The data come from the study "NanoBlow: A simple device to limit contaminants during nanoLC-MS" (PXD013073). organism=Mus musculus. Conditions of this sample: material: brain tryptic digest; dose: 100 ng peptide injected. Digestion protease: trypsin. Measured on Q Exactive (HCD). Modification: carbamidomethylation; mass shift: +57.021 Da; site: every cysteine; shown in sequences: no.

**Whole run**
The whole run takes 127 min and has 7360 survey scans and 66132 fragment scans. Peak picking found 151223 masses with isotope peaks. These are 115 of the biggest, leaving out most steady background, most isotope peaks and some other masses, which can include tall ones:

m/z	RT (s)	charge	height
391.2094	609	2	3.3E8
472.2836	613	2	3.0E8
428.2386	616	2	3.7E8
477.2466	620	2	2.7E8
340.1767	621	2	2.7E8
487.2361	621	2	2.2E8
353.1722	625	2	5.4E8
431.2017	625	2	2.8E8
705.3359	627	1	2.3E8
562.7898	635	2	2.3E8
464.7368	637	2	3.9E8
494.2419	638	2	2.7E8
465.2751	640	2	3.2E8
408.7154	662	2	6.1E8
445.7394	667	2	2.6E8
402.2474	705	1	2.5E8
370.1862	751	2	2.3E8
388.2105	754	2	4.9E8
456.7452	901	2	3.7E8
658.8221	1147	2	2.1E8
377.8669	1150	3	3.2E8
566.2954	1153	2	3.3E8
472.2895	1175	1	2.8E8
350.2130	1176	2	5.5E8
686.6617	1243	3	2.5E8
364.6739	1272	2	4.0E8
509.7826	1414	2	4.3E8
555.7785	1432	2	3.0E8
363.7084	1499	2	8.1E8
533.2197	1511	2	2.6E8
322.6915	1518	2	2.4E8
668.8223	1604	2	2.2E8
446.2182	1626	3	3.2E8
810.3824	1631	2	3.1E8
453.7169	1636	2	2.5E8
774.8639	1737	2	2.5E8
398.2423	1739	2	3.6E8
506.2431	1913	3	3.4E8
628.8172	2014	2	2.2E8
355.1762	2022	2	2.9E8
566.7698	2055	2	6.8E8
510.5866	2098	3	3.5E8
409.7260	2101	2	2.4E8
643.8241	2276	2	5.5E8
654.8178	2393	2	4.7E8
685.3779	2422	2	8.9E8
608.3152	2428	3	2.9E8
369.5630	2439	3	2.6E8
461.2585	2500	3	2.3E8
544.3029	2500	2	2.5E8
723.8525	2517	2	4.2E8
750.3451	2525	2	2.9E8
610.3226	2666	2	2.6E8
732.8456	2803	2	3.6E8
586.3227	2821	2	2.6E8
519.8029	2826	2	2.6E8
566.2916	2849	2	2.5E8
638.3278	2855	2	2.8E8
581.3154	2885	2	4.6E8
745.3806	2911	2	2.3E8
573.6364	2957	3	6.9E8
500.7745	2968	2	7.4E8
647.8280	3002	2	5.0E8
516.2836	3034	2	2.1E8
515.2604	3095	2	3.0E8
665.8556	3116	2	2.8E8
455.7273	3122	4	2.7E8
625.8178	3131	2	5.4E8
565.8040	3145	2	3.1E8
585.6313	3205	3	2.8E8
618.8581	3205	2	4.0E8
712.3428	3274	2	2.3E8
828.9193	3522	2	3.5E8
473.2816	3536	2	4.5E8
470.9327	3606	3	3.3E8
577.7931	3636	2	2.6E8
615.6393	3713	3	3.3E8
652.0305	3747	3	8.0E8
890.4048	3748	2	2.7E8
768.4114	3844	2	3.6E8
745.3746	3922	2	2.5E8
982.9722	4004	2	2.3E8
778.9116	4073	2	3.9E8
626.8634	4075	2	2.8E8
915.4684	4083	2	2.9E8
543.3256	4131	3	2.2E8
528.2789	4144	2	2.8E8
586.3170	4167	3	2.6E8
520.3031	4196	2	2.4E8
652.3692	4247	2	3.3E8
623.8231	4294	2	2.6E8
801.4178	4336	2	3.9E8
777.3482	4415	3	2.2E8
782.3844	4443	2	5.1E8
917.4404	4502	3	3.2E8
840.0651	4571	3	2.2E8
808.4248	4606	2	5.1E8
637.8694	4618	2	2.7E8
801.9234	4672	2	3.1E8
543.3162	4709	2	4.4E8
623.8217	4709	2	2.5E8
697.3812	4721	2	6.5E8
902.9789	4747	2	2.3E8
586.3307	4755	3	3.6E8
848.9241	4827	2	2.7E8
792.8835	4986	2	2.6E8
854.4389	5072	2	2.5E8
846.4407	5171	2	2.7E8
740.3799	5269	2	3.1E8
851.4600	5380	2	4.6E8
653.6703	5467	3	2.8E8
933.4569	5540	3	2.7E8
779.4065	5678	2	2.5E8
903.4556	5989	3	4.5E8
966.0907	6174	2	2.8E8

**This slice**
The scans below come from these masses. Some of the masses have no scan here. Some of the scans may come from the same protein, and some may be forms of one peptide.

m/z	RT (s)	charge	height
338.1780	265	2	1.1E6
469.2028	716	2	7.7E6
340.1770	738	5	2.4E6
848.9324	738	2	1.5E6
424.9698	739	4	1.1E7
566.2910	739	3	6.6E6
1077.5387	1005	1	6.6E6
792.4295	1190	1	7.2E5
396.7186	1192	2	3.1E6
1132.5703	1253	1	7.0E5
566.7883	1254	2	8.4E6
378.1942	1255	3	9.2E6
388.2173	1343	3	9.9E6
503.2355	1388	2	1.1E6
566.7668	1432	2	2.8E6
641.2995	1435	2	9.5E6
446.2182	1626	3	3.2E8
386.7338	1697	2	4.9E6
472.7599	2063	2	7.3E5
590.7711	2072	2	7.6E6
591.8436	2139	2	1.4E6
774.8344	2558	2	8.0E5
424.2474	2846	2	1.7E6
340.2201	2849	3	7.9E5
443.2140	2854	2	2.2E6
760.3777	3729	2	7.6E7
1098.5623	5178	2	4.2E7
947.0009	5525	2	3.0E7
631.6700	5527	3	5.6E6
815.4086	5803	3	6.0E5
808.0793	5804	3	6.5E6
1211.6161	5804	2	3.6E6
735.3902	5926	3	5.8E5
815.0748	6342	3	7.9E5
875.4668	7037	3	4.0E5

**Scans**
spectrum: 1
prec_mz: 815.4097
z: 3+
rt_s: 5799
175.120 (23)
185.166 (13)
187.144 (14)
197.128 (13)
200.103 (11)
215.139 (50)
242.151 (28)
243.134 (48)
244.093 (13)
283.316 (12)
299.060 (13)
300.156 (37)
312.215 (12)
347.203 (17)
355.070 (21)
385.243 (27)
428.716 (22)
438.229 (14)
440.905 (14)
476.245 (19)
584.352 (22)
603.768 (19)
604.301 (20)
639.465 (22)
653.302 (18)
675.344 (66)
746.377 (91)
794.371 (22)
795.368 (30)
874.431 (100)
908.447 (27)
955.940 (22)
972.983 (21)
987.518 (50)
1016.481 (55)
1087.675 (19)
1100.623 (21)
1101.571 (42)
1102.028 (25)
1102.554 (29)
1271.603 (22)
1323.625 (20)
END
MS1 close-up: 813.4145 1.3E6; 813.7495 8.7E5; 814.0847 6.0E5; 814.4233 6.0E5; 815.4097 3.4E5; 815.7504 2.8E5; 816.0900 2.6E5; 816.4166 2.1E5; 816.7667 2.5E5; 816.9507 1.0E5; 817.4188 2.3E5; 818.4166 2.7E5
Peak labels: 175.120 (y1), 347.203 (y3), 476.245 (y4), 604.301 (y5), 675.344 (y6), 746.377 (y7), 874.431 (y8), 987.518 (y9), 1100.623 (y10), 908.447 (y16^2), 972.983 (y17^2), 1016.481 (y18^2), 243.134 (b2), 300.156 (b3), 428.716 (y8-H2O^2), 215.139 (a2), 200.103 (internal QA), 242.151 (internal LQ), 244.093 (internal EN)
Candidates: {"LEGLSENTDYTVLLQAAQEATR plus a sodium ion in place of a proton (+21.982 Da), site not determined": 0.90}

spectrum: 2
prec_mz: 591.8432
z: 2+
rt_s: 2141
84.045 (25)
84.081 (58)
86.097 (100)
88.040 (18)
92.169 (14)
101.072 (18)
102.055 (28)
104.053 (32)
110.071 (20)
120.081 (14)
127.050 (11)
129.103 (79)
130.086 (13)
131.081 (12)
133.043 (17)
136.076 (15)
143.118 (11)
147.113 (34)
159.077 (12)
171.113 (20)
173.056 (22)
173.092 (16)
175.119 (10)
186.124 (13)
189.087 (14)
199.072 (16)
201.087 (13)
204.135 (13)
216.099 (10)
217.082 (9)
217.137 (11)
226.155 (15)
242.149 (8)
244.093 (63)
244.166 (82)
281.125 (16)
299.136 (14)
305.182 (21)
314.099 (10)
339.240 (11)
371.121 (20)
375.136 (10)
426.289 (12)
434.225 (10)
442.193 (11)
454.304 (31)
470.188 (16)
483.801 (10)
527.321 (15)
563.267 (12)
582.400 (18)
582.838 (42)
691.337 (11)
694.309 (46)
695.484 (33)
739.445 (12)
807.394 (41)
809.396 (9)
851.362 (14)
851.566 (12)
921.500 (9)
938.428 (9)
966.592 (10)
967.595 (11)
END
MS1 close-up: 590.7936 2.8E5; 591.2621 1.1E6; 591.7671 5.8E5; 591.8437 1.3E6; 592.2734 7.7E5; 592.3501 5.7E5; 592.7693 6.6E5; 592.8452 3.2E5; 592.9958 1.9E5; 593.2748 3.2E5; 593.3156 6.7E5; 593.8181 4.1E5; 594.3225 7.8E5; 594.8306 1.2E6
Peak labels: 147.113 (y1), 244.166 (y2), 454.304 (y4), 582.400 (y5), 695.484 (y6), 851.566 (y8), 426.289 (y8^2), 966.592 (y9), 483.801 (y9^2), 527.321 (y10^2), 217.082 (b2), 129.103 (y1-H2O), 130.086 (y1-NH3), 226.155 (y2-H2O), 339.240 (y3-H2O), 199.072 (b2-H2O), 314.099 (b3-H2O), 371.121 (b4-H2O), 470.188 (b5-H2O), 809.396 (b8-NH3), 921.500 (b9-H2O), 102.055 (a1), 189.087 (a2), 582.838 (precursor-H2O^2), 84.045 (Imm-E-H2O), 84.081 (Imm-K-NH3), 86.097 (Imm-L/I), 88.040 (Imm-D), 967.595 (y9 isotope)
Candidates: {"ESDGVLKPLPK": 0.99}
Likely also present: GDAMIMEETGK (2+, m/z 591.26): 173.056 (b2), 204.135 (y2), 244.093 (b3), 305.182 (y3), 375.136 (b4), 434.225 (y4), 563.267 (y5), 694.309 (y6), 807.394 (y7), 938.428 (y8)

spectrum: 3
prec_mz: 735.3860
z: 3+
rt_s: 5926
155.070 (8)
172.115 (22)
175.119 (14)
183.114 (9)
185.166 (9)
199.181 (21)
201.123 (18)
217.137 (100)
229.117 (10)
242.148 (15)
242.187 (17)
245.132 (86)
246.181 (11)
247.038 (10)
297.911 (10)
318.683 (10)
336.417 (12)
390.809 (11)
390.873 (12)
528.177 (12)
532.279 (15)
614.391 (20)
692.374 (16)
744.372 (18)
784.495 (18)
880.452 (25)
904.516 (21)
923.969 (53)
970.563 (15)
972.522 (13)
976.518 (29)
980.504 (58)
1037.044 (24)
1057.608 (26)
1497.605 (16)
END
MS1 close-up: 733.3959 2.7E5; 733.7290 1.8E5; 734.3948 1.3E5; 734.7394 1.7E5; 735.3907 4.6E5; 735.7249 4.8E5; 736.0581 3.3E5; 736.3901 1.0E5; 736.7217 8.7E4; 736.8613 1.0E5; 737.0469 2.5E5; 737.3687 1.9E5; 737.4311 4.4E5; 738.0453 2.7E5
Peak labels: 614.391 (y6), 784.495 (y8), 970.563 (y9), 1057.608 (y10), 880.452 (y16^2), 923.969 (y17^2), 980.504 (y18^2), 1037.044 (y19^2), 245.132 (b2), 532.279 (b5), 242.187 (y2-H2O), 217.137 (a2), 183.114 (internal IS-H2O), 201.123 (internal IS)
Candidates: {"MLISSEDVLHSWAVPSLGLK and a sodium ion in place of a proton (+21.982 Da), position not fixed by the fragments": 0.40}

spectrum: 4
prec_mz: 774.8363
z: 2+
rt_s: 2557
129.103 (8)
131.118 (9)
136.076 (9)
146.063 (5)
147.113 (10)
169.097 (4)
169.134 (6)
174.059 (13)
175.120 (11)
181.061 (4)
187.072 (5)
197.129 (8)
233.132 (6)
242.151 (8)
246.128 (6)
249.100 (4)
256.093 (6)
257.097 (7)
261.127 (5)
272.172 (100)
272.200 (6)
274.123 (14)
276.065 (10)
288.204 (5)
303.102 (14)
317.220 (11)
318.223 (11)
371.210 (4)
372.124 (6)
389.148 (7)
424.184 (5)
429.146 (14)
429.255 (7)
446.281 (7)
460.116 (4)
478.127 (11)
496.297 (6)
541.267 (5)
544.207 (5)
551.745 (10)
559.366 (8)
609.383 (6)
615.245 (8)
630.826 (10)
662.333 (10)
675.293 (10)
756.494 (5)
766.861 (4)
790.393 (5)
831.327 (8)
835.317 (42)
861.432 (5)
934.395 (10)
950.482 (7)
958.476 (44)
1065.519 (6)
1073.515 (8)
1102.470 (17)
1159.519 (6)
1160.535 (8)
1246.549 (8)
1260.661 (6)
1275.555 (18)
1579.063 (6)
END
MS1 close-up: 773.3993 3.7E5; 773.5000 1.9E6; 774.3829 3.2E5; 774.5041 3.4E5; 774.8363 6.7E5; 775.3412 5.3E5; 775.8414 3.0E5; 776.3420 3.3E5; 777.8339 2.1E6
Peak labels: 175.120 (y1), 288.204 (y2), 662.333 (y5), 790.393 (y6), 861.432 (y7), 958.476 (y8), 1073.515 (y9), 1160.535 (y10), 1275.555 (y11), 274.123 (b2), 389.148 (b3), 246.128 (a2), 478.127 (internal CDSD)
Candidates: {"ICDSDPAQMENIR": 0.90}

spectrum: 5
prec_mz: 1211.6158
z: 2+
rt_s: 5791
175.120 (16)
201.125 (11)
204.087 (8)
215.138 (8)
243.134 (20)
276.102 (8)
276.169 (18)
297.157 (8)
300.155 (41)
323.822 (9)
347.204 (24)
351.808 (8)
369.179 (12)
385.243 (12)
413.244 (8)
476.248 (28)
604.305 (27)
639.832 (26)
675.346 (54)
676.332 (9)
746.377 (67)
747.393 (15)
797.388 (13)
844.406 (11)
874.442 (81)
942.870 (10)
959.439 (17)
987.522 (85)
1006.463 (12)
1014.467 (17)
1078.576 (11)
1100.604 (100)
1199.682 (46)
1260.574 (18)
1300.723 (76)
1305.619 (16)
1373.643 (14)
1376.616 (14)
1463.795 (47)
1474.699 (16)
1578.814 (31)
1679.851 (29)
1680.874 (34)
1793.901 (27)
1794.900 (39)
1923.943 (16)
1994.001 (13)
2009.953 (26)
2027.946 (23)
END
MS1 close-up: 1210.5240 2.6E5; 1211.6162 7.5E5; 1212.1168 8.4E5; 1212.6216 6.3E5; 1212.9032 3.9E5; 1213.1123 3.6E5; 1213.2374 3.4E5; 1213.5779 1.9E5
Against scan 1, this peptide measures about 21.99 Da lighter. Shared peaks include that scan's y3, y4, y5, y6, y7, y8, y9 and y10.
Peak labels: 175.120 (y1), 276.169 (y2), 347.204 (y3), 476.248 (y4), 604.305 (y5), 675.346 (y6), 746.377 (y7), 874.442 (y8), 987.522 (y9), 1100.604 (y10), 1199.682 (y11), 1300.723 (y12), 1463.795 (y13), 1578.814 (y14), 1679.851 (y15), 1793.901 (y16), 2009.953 (y18), 243.134 (b2), 300.155 (b3), 413.244 (b4), 844.406 (b8), 959.439 (b9), 215.138 (a2), 385.243 (a4), 201.125 (internal LS), 1794.900 (y16 isotope)
Candidates: {"LEGLSENTDYTVLLQAAQEATR": 0.99}

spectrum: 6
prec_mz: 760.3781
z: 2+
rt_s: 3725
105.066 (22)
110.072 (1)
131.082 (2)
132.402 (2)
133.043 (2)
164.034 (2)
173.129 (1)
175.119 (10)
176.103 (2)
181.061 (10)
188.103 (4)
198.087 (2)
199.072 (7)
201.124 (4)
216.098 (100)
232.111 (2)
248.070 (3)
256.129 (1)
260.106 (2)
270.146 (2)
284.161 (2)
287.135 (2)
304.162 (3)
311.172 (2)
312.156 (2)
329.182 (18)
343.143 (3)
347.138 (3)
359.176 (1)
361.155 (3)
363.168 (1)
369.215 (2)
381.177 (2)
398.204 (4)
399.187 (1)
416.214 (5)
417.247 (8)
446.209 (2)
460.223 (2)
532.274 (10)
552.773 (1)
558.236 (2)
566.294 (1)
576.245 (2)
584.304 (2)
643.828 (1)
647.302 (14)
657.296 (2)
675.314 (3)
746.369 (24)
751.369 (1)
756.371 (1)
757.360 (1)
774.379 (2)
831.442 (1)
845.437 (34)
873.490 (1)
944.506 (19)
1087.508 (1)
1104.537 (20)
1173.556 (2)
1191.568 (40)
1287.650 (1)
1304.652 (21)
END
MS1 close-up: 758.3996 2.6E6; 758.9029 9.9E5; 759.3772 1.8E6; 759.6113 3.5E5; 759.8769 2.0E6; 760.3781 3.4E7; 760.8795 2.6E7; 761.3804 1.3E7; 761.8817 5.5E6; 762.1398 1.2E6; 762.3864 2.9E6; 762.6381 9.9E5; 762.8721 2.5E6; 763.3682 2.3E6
Peak labels: 175.119 (y1), 304.162 (y2), 417.247 (y3), 532.274 (y4), 647.302 (y5), 746.369 (y6), 845.437 (y7), 944.506 (y8), 1104.537 (y9), 552.773 (y9^2), 1191.568 (y10), 1304.652 (y11), 216.098 (b2), 329.182 (b3), 416.214 (b4), 576.245 (b5), 675.314 (b6), 774.379 (b7), 287.135 (y2-NH3), 1087.508 (y9-NH3), 1173.556 (y10-H2O), 643.828 (y11-H2O^2), 198.087 (b2-H2O), 199.072 (b2-NH3), 311.172 (b3-H2O), 312.156 (b3-NH3), 398.204 (b4-H2O), 399.187 (b4-NH3), 558.236 (b5-H2O), 756.371 (b7-H2O), 757.360 (b7-NH3), 188.103 (a2), 751.369 (precursor-H2O^2), 173.129 (internal LS-CO), 201.124 (internal LS), 232.111 (internal CV-CO), 248.070 (internal SC), 260.106 (internal CV), 343.143 (internal LSC-H2O), 347.138 (internal SCV), 359.176 (internal CVV), 361.155 (internal LSC), 446.209 (internal SCVV), 460.223 (internal LSCV), 133.043 (Imm-C(cam))
Candidates: {"SQLSCVVVDDIER": 0.99}

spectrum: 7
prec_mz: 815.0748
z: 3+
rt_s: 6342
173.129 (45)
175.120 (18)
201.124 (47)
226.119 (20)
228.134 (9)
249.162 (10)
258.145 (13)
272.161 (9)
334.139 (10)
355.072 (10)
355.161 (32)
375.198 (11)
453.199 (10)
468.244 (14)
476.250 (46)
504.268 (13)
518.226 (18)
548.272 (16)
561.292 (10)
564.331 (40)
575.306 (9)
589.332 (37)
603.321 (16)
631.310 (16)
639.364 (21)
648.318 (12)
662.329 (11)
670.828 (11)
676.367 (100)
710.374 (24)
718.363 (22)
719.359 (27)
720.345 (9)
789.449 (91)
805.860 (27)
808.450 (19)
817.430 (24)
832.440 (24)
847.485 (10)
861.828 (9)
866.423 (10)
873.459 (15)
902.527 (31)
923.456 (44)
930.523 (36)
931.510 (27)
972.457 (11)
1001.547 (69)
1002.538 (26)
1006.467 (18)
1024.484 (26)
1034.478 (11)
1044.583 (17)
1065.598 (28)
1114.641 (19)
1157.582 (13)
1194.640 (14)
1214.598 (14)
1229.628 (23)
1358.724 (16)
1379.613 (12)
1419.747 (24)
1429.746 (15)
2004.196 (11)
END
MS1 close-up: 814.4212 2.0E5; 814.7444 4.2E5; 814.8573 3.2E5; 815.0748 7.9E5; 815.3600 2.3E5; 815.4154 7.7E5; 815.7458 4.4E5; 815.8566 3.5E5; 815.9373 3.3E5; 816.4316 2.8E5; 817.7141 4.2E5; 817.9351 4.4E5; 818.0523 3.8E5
Peak labels: 175.120 (y1), 375.198 (y3), 476.250 (y4), 589.332 (y5), 676.367 (y6), 789.449 (y7), 902.527 (y8), 1065.598 (y9), 1194.640 (y10), 1419.747 (y13), 710.374 (y13^2), 453.199 (b4), 1024.484 (b9), 334.139 (b3-H2O), 548.272 (b5-H2O), 1006.467 (b9-H2O), 226.119 (internal PGA), 355.161 (internal EPGA), 518.226 (internal PGAEY), 631.310 (internal PGAEYI)
Candidates: {"TSYTLTDLEPGAEYIISITAER": 0.90}
Likely also present: SLADELALVDVLEDK (2+, m/z 815.44): 201.124 (b2), 272.161 (b3), 504.268 (y4), 718.363 (y6), 817.430 (y7), 930.523 (y8), 1001.547 (y9), 1114.641 (y10), 1429.746 (y13)

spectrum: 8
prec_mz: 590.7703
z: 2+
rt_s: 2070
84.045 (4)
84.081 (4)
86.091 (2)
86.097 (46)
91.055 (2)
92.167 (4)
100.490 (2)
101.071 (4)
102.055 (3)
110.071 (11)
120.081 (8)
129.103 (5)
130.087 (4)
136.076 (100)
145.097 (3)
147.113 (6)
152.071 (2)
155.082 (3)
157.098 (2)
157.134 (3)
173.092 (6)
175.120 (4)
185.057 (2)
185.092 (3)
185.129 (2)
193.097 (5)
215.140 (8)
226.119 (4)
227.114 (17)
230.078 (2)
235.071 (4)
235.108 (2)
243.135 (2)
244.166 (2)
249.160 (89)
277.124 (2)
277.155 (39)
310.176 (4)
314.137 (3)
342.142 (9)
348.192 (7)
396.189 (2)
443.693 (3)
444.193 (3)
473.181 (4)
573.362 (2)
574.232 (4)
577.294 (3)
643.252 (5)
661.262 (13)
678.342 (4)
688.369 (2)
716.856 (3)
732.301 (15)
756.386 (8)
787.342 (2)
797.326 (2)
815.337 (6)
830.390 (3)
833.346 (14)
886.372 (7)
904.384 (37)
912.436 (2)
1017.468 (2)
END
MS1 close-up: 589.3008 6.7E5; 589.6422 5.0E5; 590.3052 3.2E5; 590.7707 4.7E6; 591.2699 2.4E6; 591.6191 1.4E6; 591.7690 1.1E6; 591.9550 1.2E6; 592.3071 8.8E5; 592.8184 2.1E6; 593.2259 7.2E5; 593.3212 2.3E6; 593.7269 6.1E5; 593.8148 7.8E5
Peak labels: 227.114 (y2), 342.142 (y3), 473.181 (y4), 574.232 (y5), 661.262 (y6), 732.301 (y7), 833.346 (y8), 904.384 (y9), 1017.468 (y10), 277.155 (b2), 348.192 (b3), 643.252 (y6-H2O), 815.337 (y8-H2O), 886.372 (y9-H2O), 443.693 (y9-H2O^2), 249.160 (a2), 145.097 (internal AT-CO), 155.082 (internal AT-H2O), 157.134 (internal LA-CO), 173.092 (internal AT), 185.129 (internal LA), 86.097 (Imm-L/I), 110.071 (Imm-H), 136.076 (Imm-Y)
Candidates: {"YLATASTMDHA": 0.99}

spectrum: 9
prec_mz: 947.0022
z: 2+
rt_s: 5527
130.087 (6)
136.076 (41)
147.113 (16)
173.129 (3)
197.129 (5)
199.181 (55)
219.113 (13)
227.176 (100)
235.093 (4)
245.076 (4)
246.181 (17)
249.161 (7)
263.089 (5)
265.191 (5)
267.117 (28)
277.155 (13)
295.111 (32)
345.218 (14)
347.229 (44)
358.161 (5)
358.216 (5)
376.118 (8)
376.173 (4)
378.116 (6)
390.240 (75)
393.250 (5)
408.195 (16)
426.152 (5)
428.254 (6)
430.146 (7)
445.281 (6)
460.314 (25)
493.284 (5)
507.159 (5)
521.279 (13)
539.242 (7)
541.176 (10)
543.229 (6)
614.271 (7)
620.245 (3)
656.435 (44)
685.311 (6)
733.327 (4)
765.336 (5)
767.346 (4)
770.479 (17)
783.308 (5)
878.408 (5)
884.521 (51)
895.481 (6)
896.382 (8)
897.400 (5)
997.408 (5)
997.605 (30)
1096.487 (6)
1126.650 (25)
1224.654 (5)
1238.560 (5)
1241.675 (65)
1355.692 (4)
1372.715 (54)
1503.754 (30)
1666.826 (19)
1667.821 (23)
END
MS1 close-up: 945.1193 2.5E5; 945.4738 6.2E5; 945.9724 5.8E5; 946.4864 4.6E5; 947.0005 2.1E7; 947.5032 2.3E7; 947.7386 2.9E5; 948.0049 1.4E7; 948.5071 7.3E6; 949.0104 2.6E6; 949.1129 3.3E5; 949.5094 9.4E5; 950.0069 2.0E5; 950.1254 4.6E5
Peak labels: 147.113 (y1), 246.181 (y2), 347.229 (y3), 460.314 (y4), 656.435 (y6), 770.479 (y7), 884.521 (y8), 997.605 (y9), 1126.650 (y10), 1241.675 (y11), 1372.715 (y12), 1503.754 (y13), 1666.826 (y14), 227.176 (b2), 390.240 (b3), 521.279 (b4), 767.346 (b6), 896.382 (b7), 130.087 (y1-NH3), 1224.654 (y11-NH3), 1355.692 (y12-NH3), 199.181 (a2), 493.284 (a4), 197.129 (internal PV), 235.093 (internal MM-CO), 245.076 (internal DE), 249.161 (internal LY-CO), 263.089 (internal MM), 267.117 (internal YM-CO), 277.155 (internal LY), 295.111 (internal YM), 358.161 (internal DEI), 376.118 (internal MDE), 378.116 (internal MMD), 408.195 (internal LYM), 426.152 (internal YMM), 507.159 (internal MMDE), 541.176 (internal YMMD), 136.076 (Imm-Y), 1667.821 (y14 isotope)
Candidates: {"ILYMMDEINNPVLTVK": 0.99}

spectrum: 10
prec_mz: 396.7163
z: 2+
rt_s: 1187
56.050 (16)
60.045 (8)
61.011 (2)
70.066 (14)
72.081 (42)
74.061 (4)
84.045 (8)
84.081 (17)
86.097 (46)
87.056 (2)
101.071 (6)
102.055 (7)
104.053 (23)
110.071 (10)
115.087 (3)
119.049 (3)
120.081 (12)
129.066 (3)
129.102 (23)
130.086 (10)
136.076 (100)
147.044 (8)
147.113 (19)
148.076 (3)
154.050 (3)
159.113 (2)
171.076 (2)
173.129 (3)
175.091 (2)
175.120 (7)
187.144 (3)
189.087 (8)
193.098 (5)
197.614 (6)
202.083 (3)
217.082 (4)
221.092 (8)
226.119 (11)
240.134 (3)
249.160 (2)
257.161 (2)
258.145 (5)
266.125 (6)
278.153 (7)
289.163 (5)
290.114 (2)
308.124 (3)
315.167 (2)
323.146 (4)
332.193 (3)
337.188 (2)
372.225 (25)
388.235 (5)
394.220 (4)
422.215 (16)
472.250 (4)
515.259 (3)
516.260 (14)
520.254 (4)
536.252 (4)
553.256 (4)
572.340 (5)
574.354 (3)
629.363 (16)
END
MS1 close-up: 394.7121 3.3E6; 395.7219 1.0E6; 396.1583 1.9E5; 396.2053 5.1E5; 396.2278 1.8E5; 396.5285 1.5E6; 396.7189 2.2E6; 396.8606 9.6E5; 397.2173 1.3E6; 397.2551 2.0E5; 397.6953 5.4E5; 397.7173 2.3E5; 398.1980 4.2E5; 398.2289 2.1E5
Peak labels: 147.113 (y1), 372.225 (y3), 572.340 (y5), 629.363 (y6), 221.092 (b2), 308.124 (b3), 129.102 (y1-H2O), 130.086 (y1-NH3), 257.161 (y2-H2O), 258.145 (y2-NH3), 290.114 (b3-H2O), 193.098 (a2), 226.119 (internal PQ), 60.045 (Imm-S), 70.066 (Imm-P), 84.045 (Imm-Q-NH3), 84.081 (Imm-K-NH3), 86.097 (Imm-L/I), 101.071 (Imm-Q), 136.076 (Imm-Y)
Candidates: {"YGSLPQK": 0.98}

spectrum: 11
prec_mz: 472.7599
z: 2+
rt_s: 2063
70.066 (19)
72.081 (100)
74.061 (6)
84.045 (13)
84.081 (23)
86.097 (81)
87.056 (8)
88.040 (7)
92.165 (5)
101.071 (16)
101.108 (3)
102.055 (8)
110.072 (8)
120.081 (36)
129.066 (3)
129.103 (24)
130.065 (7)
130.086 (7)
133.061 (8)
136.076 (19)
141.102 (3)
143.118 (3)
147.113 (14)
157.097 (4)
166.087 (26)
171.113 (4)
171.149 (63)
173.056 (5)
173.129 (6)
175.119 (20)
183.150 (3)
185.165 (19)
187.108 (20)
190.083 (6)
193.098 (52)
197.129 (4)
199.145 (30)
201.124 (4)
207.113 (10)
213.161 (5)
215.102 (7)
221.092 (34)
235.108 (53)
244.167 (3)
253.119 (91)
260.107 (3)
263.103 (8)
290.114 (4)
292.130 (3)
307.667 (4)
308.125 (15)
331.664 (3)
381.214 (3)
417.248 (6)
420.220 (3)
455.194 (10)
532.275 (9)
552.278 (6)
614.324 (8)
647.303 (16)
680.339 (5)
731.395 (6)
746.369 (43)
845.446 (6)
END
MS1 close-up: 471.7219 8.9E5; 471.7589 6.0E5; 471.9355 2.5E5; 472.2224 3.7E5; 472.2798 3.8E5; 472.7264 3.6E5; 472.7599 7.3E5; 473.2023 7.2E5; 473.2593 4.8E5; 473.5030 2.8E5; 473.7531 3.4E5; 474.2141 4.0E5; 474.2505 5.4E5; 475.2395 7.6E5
Compared with scan 6, this peptide measures about 575.24 Da lighter. Recurring here: scan 6's y1, y3, y4, y5, y6 and y7. Shifted by that mass: scan 6's b7 to 199.145 (b2 here).
Peak labels: 175.119 (y1), 417.248 (y3), 532.275 (y4), 647.303 (y5), 746.369 (y6), 845.446 (y7), 199.145 (b2), 171.149 (a2), 72.081 (Imm-V), 84.045 (Imm-E-H2O), 86.097 (Imm-L/I), 88.040 (Imm-D), 102.055 (Imm-E)
Candidates: {"VVVDDIER": 0.99}

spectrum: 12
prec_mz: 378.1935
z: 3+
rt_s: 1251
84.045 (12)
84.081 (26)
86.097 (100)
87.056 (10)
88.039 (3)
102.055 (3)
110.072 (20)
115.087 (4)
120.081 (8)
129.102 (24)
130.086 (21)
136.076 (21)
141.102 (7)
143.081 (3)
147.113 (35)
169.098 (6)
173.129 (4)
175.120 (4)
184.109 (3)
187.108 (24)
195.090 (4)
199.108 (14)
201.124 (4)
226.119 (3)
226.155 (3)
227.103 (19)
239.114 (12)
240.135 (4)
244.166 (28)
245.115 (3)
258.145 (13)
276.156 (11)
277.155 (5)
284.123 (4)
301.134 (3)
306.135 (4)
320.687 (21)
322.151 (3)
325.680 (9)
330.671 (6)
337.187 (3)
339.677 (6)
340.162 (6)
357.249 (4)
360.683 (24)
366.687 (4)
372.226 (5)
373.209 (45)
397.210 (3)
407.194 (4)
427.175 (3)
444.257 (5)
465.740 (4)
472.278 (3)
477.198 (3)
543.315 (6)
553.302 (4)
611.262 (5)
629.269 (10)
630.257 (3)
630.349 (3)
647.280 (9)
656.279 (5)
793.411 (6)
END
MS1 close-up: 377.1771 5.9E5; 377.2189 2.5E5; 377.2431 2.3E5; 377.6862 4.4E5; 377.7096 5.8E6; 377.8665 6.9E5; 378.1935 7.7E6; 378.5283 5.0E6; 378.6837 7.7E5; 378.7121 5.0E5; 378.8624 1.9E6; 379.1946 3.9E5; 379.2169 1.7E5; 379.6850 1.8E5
Peak labels: 147.113 (y1), 276.156 (y2), 373.209 (y3), 187.108 (y3^2), 630.349 (y6), 793.411 (y7), 397.210 (y7^2), 465.740 (y8^2), 340.162 (b3), 647.280 (b6), 129.102 (y1-H2O), 130.086 (y1-NH3), 258.145 (y2-H2O), 322.151 (b3-H2O), 629.269 (b6-H2O), 173.129 (internal SL-CO), 199.108 (internal PQ[Deamidated]-CO), 201.124 (internal SL), 227.103 (internal PQ[Deamidated]), 239.114 (internal TH), 84.081 (Imm-K-NH3), 86.097 (Imm-L/I), 110.072 (Imm-H), 136.076 (Imm-Y)
Candidates: {"TTHYGSLPQ[Deamidated]K": 0.99}

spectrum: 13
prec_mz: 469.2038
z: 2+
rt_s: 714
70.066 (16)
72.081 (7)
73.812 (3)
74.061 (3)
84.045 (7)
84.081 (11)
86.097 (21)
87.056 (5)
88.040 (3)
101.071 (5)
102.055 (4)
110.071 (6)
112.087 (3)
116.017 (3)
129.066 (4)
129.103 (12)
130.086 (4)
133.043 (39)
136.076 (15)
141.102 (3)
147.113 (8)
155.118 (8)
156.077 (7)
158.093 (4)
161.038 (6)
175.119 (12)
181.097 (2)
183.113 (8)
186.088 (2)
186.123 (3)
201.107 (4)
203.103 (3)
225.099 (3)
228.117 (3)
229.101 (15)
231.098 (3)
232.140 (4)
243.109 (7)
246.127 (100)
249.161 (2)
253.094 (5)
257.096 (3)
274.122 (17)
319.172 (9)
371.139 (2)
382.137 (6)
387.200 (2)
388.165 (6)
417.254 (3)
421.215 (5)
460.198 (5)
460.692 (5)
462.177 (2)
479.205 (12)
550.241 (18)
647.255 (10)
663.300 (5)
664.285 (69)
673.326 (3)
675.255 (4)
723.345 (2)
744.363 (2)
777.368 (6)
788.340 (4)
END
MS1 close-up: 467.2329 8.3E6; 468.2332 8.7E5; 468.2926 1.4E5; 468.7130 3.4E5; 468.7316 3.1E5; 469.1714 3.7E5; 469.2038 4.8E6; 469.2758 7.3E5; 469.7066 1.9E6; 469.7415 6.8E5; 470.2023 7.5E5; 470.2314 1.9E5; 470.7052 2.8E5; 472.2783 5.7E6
Peak labels: 175.119 (y1), 232.140 (y2), 319.172 (y3), 479.205 (y4), 550.241 (y5), 664.285 (y6), 777.368 (y7), 274.122 (b2), 388.165 (b3), 158.093 (y1-NH3), 462.177 (y4-NH3), 231.098 (y4-H2O^2), 647.255 (y6-NH3), 371.139 (b3-NH3), 133.043 (a1), 246.127 (a2), 460.198 (precursor-H2O^2), 460.692 (precursor-NH3^2), 186.088 (internal NA), 86.097 (Imm-L/I), 87.056 (Imm-N), 112.087 (Imm-R-NH3)
Candidates: {"CLNACSGR": 0.99}

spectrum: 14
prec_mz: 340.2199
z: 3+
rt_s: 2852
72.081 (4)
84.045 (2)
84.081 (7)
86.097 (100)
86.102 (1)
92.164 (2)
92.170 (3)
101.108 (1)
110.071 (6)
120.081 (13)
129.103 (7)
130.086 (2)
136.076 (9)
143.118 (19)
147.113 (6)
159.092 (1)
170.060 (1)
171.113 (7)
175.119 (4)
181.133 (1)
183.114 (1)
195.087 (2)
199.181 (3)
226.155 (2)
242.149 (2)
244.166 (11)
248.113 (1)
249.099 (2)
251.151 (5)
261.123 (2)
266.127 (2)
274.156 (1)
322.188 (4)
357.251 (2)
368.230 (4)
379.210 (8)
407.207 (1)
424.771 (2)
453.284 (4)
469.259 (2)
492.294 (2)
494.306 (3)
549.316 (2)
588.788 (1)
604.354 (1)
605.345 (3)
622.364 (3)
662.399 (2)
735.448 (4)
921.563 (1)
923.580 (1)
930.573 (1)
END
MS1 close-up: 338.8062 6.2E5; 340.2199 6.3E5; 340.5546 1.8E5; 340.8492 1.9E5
Peak labels: 147.113 (y1), 244.166 (y2), 357.251 (y3), 494.306 (y4), 622.364 (y5), 735.448 (y6), 368.230 (y6^2), 424.771 (y7^2), 453.284 (y8^2), 171.113 (b2), 662.399 (b6), 129.103 (y1-H2O), 130.086 (y1-NH3), 226.155 (y2-H2O), 605.345 (y5-NH3), 143.118 (a2), 242.149 (internal IQ), 251.151 (internal HL), 266.127 (internal QH), 379.210 (internal IQH), 492.294 (internal LIQH), 84.045 (Imm-Q-NH3), 84.081 (Imm-K-NH3), 86.097 (Imm-L/I), 101.108 (Imm-K), 110.071 (Imm-H)
Candidates: {"IGLIQHLPK": 0.99}

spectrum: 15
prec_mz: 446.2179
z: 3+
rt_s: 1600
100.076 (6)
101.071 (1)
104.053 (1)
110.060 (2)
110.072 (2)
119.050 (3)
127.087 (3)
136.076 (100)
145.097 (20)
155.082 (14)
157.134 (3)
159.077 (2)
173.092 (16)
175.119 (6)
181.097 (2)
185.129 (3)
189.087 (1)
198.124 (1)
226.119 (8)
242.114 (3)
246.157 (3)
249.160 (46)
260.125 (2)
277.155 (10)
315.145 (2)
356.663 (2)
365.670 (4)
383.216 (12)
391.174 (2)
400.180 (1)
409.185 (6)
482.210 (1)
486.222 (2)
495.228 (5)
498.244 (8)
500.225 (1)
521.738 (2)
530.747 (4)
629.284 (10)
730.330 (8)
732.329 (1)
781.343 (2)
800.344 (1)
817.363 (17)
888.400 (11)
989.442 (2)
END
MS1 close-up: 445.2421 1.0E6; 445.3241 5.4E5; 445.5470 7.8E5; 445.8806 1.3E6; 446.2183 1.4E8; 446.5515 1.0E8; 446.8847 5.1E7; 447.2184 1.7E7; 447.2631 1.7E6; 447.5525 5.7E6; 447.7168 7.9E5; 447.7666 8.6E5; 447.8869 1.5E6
Against scan 8, this peptide measures about 156.11 Da heavier. Shared peaks include scan 8's b2. Shifted by that mass: scan 8's y2 to 383.216 (y3 here), y3 to 498.244 (y4 here), y4 to 629.284 (y5 here), y5 to 730.330 (y6 here), y6 to 817.363 (y7 here).
Peak labels: 175.119 (y1), 246.157 (y2), 383.216 (y3), 498.244 (y4), 629.284 (y5), 315.145 (y5^2), 730.330 (y6), 365.670 (y6^2), 817.363 (y7), 409.185 (y7^2), 888.400 (y8), 989.442 (y9), 495.228 (y9^2), 530.747 (y10^2), 277.155 (b2), 356.663 (y6-H2O^2), 800.344 (y7-NH3), 400.180 (y7-H2O^2), 486.222 (y9-H2O^2), 521.738 (y10-H2O^2), 249.160 (a2), 145.097 (internal AT-CO), 155.082 (internal AT-H2O), 157.134 (internal LA-CO), 159.077 (internal AS), 173.092 (internal AT), 185.129 (internal LA), 189.087 (internal ST), 242.114 (internal TAS-H2O), 260.125 (internal TAS), 104.053 (Imm-M), 110.072 (Imm-H), 136.076 (Imm-Y)
Candidates: {"YLATASTMDHAR": 0.99}

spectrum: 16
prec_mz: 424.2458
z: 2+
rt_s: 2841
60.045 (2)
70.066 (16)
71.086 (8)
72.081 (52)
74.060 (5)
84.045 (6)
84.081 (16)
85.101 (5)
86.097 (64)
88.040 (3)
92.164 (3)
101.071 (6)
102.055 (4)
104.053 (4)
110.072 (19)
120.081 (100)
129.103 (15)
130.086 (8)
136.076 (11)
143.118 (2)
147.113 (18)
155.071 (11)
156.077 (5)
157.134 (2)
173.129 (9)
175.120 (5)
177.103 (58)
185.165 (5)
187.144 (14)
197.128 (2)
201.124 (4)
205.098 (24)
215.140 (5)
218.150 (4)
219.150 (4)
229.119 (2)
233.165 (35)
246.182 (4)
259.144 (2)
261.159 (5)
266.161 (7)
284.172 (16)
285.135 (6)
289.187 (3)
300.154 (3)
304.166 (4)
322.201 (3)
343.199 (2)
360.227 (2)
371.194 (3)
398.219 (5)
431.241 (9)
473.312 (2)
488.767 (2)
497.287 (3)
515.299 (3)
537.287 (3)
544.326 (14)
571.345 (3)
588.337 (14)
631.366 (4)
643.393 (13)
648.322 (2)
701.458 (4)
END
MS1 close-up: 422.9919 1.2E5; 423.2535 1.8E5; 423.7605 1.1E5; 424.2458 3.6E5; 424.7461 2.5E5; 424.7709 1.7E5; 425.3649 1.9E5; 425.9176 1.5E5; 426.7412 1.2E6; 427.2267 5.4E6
Peak labels: 147.113 (y1), 284.172 (y2), 431.241 (y3), 544.326 (y4), 643.393 (y5), 322.201 (y5^2), 205.098 (b2), 304.166 (b3), 129.103 (y1-H2O), 130.086 (y1-NH3), 266.161 (y2-H2O), 177.103 (a2), 233.165 (internal LF-CO), 261.159 (internal LF), 285.135 (internal FH), 360.227 (internal FVL), 398.219 (internal LFH), 497.287 (internal VLFH), 72.081 (Imm-V), 84.081 (Imm-K-NH3), 86.097 (Imm-L/I), 110.072 (Imm-H), 120.081 (Imm-F)
Candidates: {"GFVLFHK": 0.99}

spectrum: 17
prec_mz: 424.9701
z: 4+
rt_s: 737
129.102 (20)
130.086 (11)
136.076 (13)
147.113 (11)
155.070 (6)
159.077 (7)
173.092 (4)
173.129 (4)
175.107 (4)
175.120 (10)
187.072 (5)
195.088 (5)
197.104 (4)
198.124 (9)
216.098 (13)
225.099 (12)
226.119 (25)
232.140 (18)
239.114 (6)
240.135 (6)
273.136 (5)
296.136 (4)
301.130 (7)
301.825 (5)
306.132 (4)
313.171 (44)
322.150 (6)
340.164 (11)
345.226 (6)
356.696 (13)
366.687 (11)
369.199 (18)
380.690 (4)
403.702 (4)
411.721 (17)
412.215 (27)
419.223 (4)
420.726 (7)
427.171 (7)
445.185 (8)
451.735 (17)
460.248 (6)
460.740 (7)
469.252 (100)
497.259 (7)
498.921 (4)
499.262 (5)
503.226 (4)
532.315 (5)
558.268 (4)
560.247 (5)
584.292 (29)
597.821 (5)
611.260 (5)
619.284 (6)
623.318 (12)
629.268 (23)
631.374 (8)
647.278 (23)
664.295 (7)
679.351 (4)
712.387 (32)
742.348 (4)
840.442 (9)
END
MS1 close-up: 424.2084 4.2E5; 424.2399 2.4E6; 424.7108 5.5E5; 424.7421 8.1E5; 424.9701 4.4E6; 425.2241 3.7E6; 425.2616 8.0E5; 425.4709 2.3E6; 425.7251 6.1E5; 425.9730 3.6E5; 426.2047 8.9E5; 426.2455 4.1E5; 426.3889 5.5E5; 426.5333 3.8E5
Relative to scan 12, this peptide measures about 564.29 Da heavier. Recurring here: that scan's b3 and b6. Shifted by that mass, divided by the ion's charge: that scan's y2 to 840.442 (y7 here), y3^2 to 469.252 (y8^2 here), y7^2 to 679.351 (y12^2 here).
Peak labels: 175.120 (y1), 232.140 (y2), 369.199 (y3), 497.259 (y4), 584.292 (y5), 712.387 (y6), 356.696 (y6^2), 840.442 (y7), 420.726 (y7^2), 469.252 (y8^2), 313.171 (y8^3), 597.821 (y11^2), 679.351 (y12^2), 498.921 (y13^3), 340.164 (b3), 503.226 (b4), 560.247 (b5), 647.278 (b6), 380.690 (b7^2), 411.721 (y7-H2O^2), 412.215 (y7-NH3^2), 460.248 (y8-H2O^2), 460.740 (y8-NH3^2), 322.150 (b3-H2O), 629.268 (b6-H2O), 742.348 (b7-H2O), 175.107 (a2), 619.284 (a6), 195.088 (internal HG), 198.124 (internal PQ-CO), 216.098 (internal SQ), 226.119 (internal PQ), 239.114 (internal TH), 273.136 (internal HY-CO), 301.130 (internal HY), 445.185 (internal HYGS), 136.076 (Imm-Y)
Candidates: {"TTHYGSLPQKSQHGR": 0.99}

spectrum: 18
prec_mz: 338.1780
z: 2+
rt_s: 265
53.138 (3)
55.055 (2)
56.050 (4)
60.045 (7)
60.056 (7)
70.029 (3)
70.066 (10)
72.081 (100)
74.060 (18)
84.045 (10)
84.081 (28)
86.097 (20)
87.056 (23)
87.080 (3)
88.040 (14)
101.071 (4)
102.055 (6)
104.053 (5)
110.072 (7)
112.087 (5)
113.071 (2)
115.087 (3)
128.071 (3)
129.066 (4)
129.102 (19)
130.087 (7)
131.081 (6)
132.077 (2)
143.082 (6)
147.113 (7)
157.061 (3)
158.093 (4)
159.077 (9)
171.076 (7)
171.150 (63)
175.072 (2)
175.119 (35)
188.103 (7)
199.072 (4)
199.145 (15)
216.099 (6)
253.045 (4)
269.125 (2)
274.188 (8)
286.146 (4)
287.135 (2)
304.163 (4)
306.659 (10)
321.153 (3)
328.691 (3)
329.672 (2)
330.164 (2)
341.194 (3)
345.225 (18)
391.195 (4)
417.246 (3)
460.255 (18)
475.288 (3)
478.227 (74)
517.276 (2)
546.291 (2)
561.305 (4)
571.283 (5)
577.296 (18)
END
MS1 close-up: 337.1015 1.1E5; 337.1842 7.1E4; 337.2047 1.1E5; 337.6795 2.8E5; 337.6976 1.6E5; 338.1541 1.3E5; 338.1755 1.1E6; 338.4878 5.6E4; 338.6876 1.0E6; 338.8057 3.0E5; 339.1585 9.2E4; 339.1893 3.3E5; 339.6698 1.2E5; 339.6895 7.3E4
Peak labels: 175.119 (y1), 460.255 (y4), 517.276 (y5), 159.077 (b2), 216.099 (b3), 287.135 (b4), 158.093 (y1-NH3), 269.125 (b4-H2O), 74.060 (a1), 131.081 (a2), 188.103 (a3), 72.081 (Imm-V), 88.040 (Imm-D), 112.087 (Imm-R-NH3)
Candidates: {"TGGAVDR": 0.90}

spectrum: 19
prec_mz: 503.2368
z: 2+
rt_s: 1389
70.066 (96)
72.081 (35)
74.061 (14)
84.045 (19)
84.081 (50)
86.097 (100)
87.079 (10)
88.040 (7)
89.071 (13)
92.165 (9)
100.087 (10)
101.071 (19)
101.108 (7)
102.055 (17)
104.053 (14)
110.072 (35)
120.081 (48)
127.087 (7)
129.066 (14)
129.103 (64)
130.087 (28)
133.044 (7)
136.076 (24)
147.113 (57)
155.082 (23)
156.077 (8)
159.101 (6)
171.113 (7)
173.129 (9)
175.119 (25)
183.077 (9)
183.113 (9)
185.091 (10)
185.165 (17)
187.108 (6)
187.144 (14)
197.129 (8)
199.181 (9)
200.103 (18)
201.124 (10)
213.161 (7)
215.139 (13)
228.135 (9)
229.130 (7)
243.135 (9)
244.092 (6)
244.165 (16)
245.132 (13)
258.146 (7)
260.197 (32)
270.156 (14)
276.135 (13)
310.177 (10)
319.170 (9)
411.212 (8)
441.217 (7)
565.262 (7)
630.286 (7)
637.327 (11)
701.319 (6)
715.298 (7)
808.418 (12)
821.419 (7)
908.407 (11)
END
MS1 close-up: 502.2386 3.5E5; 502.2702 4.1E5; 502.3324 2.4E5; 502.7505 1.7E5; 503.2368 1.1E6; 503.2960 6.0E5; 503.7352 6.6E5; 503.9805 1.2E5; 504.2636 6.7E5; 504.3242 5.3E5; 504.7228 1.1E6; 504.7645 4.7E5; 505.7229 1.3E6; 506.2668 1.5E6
Peak labels: 147.113 (y1), 310.177 (y2), 441.217 (y3), 908.407 (y7), 155.082 (b2), 565.262 (b5), 129.103 (y1-H2O), 130.087 (y1-NH3), 127.087 (a2), 70.066 (Imm-P), 84.081 (Imm-K-NH3), 86.097 (Imm-L/I), 101.108 (Imm-K), 104.053 (Imm-M), 110.072 (Imm-H), 133.044 (Imm-C(cam)), 136.076 (Imm-Y)
Candidates: {"PGLCHMYK": 0.98}

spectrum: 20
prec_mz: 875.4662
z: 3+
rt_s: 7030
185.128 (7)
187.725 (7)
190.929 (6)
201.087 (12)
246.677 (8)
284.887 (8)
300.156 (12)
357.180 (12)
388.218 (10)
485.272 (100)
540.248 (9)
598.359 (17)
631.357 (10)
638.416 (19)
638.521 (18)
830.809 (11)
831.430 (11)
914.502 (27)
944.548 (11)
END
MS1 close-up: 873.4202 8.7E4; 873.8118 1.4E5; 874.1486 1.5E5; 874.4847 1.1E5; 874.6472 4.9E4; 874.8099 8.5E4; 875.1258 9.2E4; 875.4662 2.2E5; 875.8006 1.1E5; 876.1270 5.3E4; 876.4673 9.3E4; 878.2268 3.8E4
Peak labels: 388.218 (y4), 485.272 (y5), 598.359 (y6), 201.087 (b2), 300.156 (b3)
Candidates: {"AEVLDDGLPEDVLFGNLDLLPPSGK via the M+1 peak": 0.25, "LADGKNIGACSLYKTPTFLALSQR": 0.25}

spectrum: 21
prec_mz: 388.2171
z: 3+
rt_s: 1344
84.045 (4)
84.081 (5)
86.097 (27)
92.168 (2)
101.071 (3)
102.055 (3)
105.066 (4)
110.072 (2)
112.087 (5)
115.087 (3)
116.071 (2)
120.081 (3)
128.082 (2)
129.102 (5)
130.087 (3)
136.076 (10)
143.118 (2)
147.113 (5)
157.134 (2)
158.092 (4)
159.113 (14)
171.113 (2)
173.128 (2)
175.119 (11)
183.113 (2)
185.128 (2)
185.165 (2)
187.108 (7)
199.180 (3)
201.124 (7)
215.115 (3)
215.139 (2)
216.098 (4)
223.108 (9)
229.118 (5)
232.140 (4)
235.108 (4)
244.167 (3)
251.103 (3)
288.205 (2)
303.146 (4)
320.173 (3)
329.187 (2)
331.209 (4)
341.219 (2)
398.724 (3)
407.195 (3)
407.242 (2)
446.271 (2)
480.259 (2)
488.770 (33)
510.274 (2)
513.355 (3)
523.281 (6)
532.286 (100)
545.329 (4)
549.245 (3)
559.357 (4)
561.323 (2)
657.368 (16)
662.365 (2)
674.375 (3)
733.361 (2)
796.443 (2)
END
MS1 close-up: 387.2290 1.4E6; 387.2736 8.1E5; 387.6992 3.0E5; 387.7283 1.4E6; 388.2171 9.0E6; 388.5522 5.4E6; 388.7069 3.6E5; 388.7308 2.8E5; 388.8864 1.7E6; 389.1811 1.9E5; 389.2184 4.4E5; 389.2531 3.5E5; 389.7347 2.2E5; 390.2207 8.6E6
Peak labels: 175.119 (y1), 232.140 (y2), 331.209 (y3), 657.368 (y6), 329.187 (y6^2), 407.242 (y7^2), 488.770 (y8^2), 532.286 (y9^2), 187.108 (b2), 158.092 (y1-NH3), 215.115 (y2-NH3), 796.443 (y7-NH3), 398.724 (y7-NH3^2), 480.259 (y8-NH3^2), 523.281 (y9-H2O^2), 159.113 (a2), 223.108 (internal SY-CO), 251.103 (internal SY), 320.173 (internal YR), 84.045 (Imm-Q-NH3), 101.071 (Imm-Q), 112.087 (Imm-R-NH3), 136.076 (Imm-Y)
Candidates: {"VSYRPTQVGR": 0.99}

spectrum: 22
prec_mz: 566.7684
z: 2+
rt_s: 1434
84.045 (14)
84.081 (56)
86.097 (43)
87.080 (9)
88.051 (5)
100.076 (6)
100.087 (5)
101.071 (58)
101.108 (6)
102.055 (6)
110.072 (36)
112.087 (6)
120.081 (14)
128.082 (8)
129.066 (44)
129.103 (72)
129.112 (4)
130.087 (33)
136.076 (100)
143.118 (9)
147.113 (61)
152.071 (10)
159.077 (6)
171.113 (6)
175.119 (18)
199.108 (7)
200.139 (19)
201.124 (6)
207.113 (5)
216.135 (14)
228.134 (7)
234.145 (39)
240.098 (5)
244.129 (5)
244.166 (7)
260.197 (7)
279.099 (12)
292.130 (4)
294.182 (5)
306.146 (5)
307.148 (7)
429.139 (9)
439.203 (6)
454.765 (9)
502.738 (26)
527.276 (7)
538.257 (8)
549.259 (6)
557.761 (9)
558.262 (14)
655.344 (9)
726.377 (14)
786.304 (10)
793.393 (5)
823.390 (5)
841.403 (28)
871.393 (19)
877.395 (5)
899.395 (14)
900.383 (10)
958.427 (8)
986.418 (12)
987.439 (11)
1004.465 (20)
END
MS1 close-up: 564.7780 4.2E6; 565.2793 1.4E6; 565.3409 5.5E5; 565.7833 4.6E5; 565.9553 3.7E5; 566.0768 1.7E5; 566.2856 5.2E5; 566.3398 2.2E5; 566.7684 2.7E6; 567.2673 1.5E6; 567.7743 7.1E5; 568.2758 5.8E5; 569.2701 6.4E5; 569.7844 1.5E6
Peak labels: no assignments
Candidates: unidentified

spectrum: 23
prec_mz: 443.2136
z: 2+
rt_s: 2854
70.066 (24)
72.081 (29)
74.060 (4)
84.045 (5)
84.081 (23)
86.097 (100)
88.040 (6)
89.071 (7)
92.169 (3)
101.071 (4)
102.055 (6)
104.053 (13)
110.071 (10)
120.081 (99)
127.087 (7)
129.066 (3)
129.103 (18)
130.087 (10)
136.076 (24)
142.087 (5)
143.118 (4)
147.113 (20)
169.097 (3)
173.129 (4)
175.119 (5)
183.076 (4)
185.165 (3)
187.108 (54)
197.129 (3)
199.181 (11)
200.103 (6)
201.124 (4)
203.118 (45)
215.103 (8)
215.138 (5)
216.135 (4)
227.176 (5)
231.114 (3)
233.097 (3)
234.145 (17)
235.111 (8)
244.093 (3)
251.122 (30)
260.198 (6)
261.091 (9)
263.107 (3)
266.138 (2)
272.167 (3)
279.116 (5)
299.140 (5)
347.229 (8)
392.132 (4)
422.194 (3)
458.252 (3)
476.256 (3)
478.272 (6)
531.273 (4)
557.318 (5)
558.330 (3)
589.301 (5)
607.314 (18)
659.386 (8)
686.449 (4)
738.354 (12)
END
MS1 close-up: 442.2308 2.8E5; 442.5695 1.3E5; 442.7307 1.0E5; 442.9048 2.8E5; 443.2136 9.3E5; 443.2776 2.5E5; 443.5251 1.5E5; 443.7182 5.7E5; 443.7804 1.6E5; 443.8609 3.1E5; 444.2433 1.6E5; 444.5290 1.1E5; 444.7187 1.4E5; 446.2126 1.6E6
Peak labels: 147.113 (y1), 234.145 (y2), 347.229 (y3), 478.272 (y4), 607.314 (y5), 738.354 (y6), 279.116 (b2), 129.103 (y1-H2O), 130.087 (y1-NH3), 216.135 (y2-H2O), 589.301 (y5-H2O), 251.122 (a2), 173.129 (internal LS-CO), 201.124 (internal LS), 233.097 (internal ME-CO), 261.091 (internal ME), 392.132 (internal MEM), 84.045 (Imm-E-H2O), 84.081 (Imm-K-NH3), 86.097 (Imm-L/I), 102.055 (Imm-E), 104.053 (Imm-M), 120.081 (Imm-F)
Candidates: {"FMEMLSK": 0.99}

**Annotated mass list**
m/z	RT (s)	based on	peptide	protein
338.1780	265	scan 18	TGGAVDR	Tppp3
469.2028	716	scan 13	CLNACSGR	Tnr
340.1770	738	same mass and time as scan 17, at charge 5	TTHYGSLPQKSQHGR	Mbp (or a close relative)
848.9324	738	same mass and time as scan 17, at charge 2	TTHYGSLPQKSQHGR	Mbp (or a close relative)
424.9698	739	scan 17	TTHYGSLPQKSQHGR	Mbp (or a close relative)
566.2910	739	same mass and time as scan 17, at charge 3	TTHYGSLPQKSQHGR	Mbp (or a close relative)
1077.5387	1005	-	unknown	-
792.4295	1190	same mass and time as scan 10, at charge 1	YGSLPQK	Mbp (or a close relative)
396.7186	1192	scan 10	YGSLPQK	Mbp (or a close relative)
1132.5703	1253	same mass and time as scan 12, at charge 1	TTHYGSLPQ[Deamidated]K	Mbp (or a close relative)
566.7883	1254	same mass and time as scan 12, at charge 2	TTHYGSLPQ[Deamidated]K	Mbp (or a close relative)
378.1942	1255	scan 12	TTHYGSLPQ[Deamidated]K	Mbp (or a close relative)
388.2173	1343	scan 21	VSYRPTQVGR	Tnr
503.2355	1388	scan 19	PGLCHMYK	Mbp
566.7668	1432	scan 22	unknown	-
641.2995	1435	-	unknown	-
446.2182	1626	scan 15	YLATASTMDHAR	Mbp (or a close relative)
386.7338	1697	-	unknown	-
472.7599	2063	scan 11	VVVDDIER	Nsf
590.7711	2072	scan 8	YLATASTMDHA	Mbp (or a close relative)
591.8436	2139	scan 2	ESDGVLKPLPK	Aars1
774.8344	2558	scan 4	ICDSDPAQMENIR	Adgrl3
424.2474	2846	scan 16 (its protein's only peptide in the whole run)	GFVLFHK	Ntrk2 (rests on one peptide)
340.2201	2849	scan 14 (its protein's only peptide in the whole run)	IGLIQHLPK	Rnf11 (rests on one peptide)
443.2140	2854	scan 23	FMEMLSK	Ap1b1
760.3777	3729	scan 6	SQLSCVVVDDIER	Nsf
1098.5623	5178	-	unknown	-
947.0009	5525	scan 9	ILYMMDEINNPVLTVK	Mtco2
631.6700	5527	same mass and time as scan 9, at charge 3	ILYMMDEINNPVLTVK	Mtco2
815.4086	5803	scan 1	LEGLSENTDYTVLLQAAQEATR plus a sodium ion in place of a proton (+21.982 Da), site not determined	Tnr
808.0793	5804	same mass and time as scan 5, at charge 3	LEGLSENTDYTVLLQAAQEATR	Tnr
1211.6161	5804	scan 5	LEGLSENTDYTVLLQAAQEATR	Tnr
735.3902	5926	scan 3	MLISSEDVLHSWAVPSLGLK with a sodium ion in place of a proton (+21.982 Da); the site is not settled (only a guess)	Mtco2, if the peptide is right
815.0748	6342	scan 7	TSYTLTDLEPGAEYIISITAER	Tnr
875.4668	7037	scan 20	AEVLDDGLPEDVLFGNLDLLPPSGK via the M+1 peak (only a guess)	Ccar2, if the peptide is right

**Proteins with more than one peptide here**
- Scans 1, 5, 7, 13 and 21: 4 peptides of Tenascin-R (Tnr, Q8BYI9). These scans cover residues 297-304, 737-758, 896-905 and 1096-1117 of its 1358 residues.
- Scans 6 and 11: 2 peptides of Vesicle-fusing ATPase (Nsf, P46460). These scans cover residues 595-607 of its 744 residues.
- Scans 8, 10, 12, 15, 17 and 19: 6 peptides of Isoform 4 of Myelin basic protein (Mbp, P04370-4). These scans cover residues 13-24, 76-83 and 89-103 of its 195 residues. 5 of the peptides could also come from a close relative.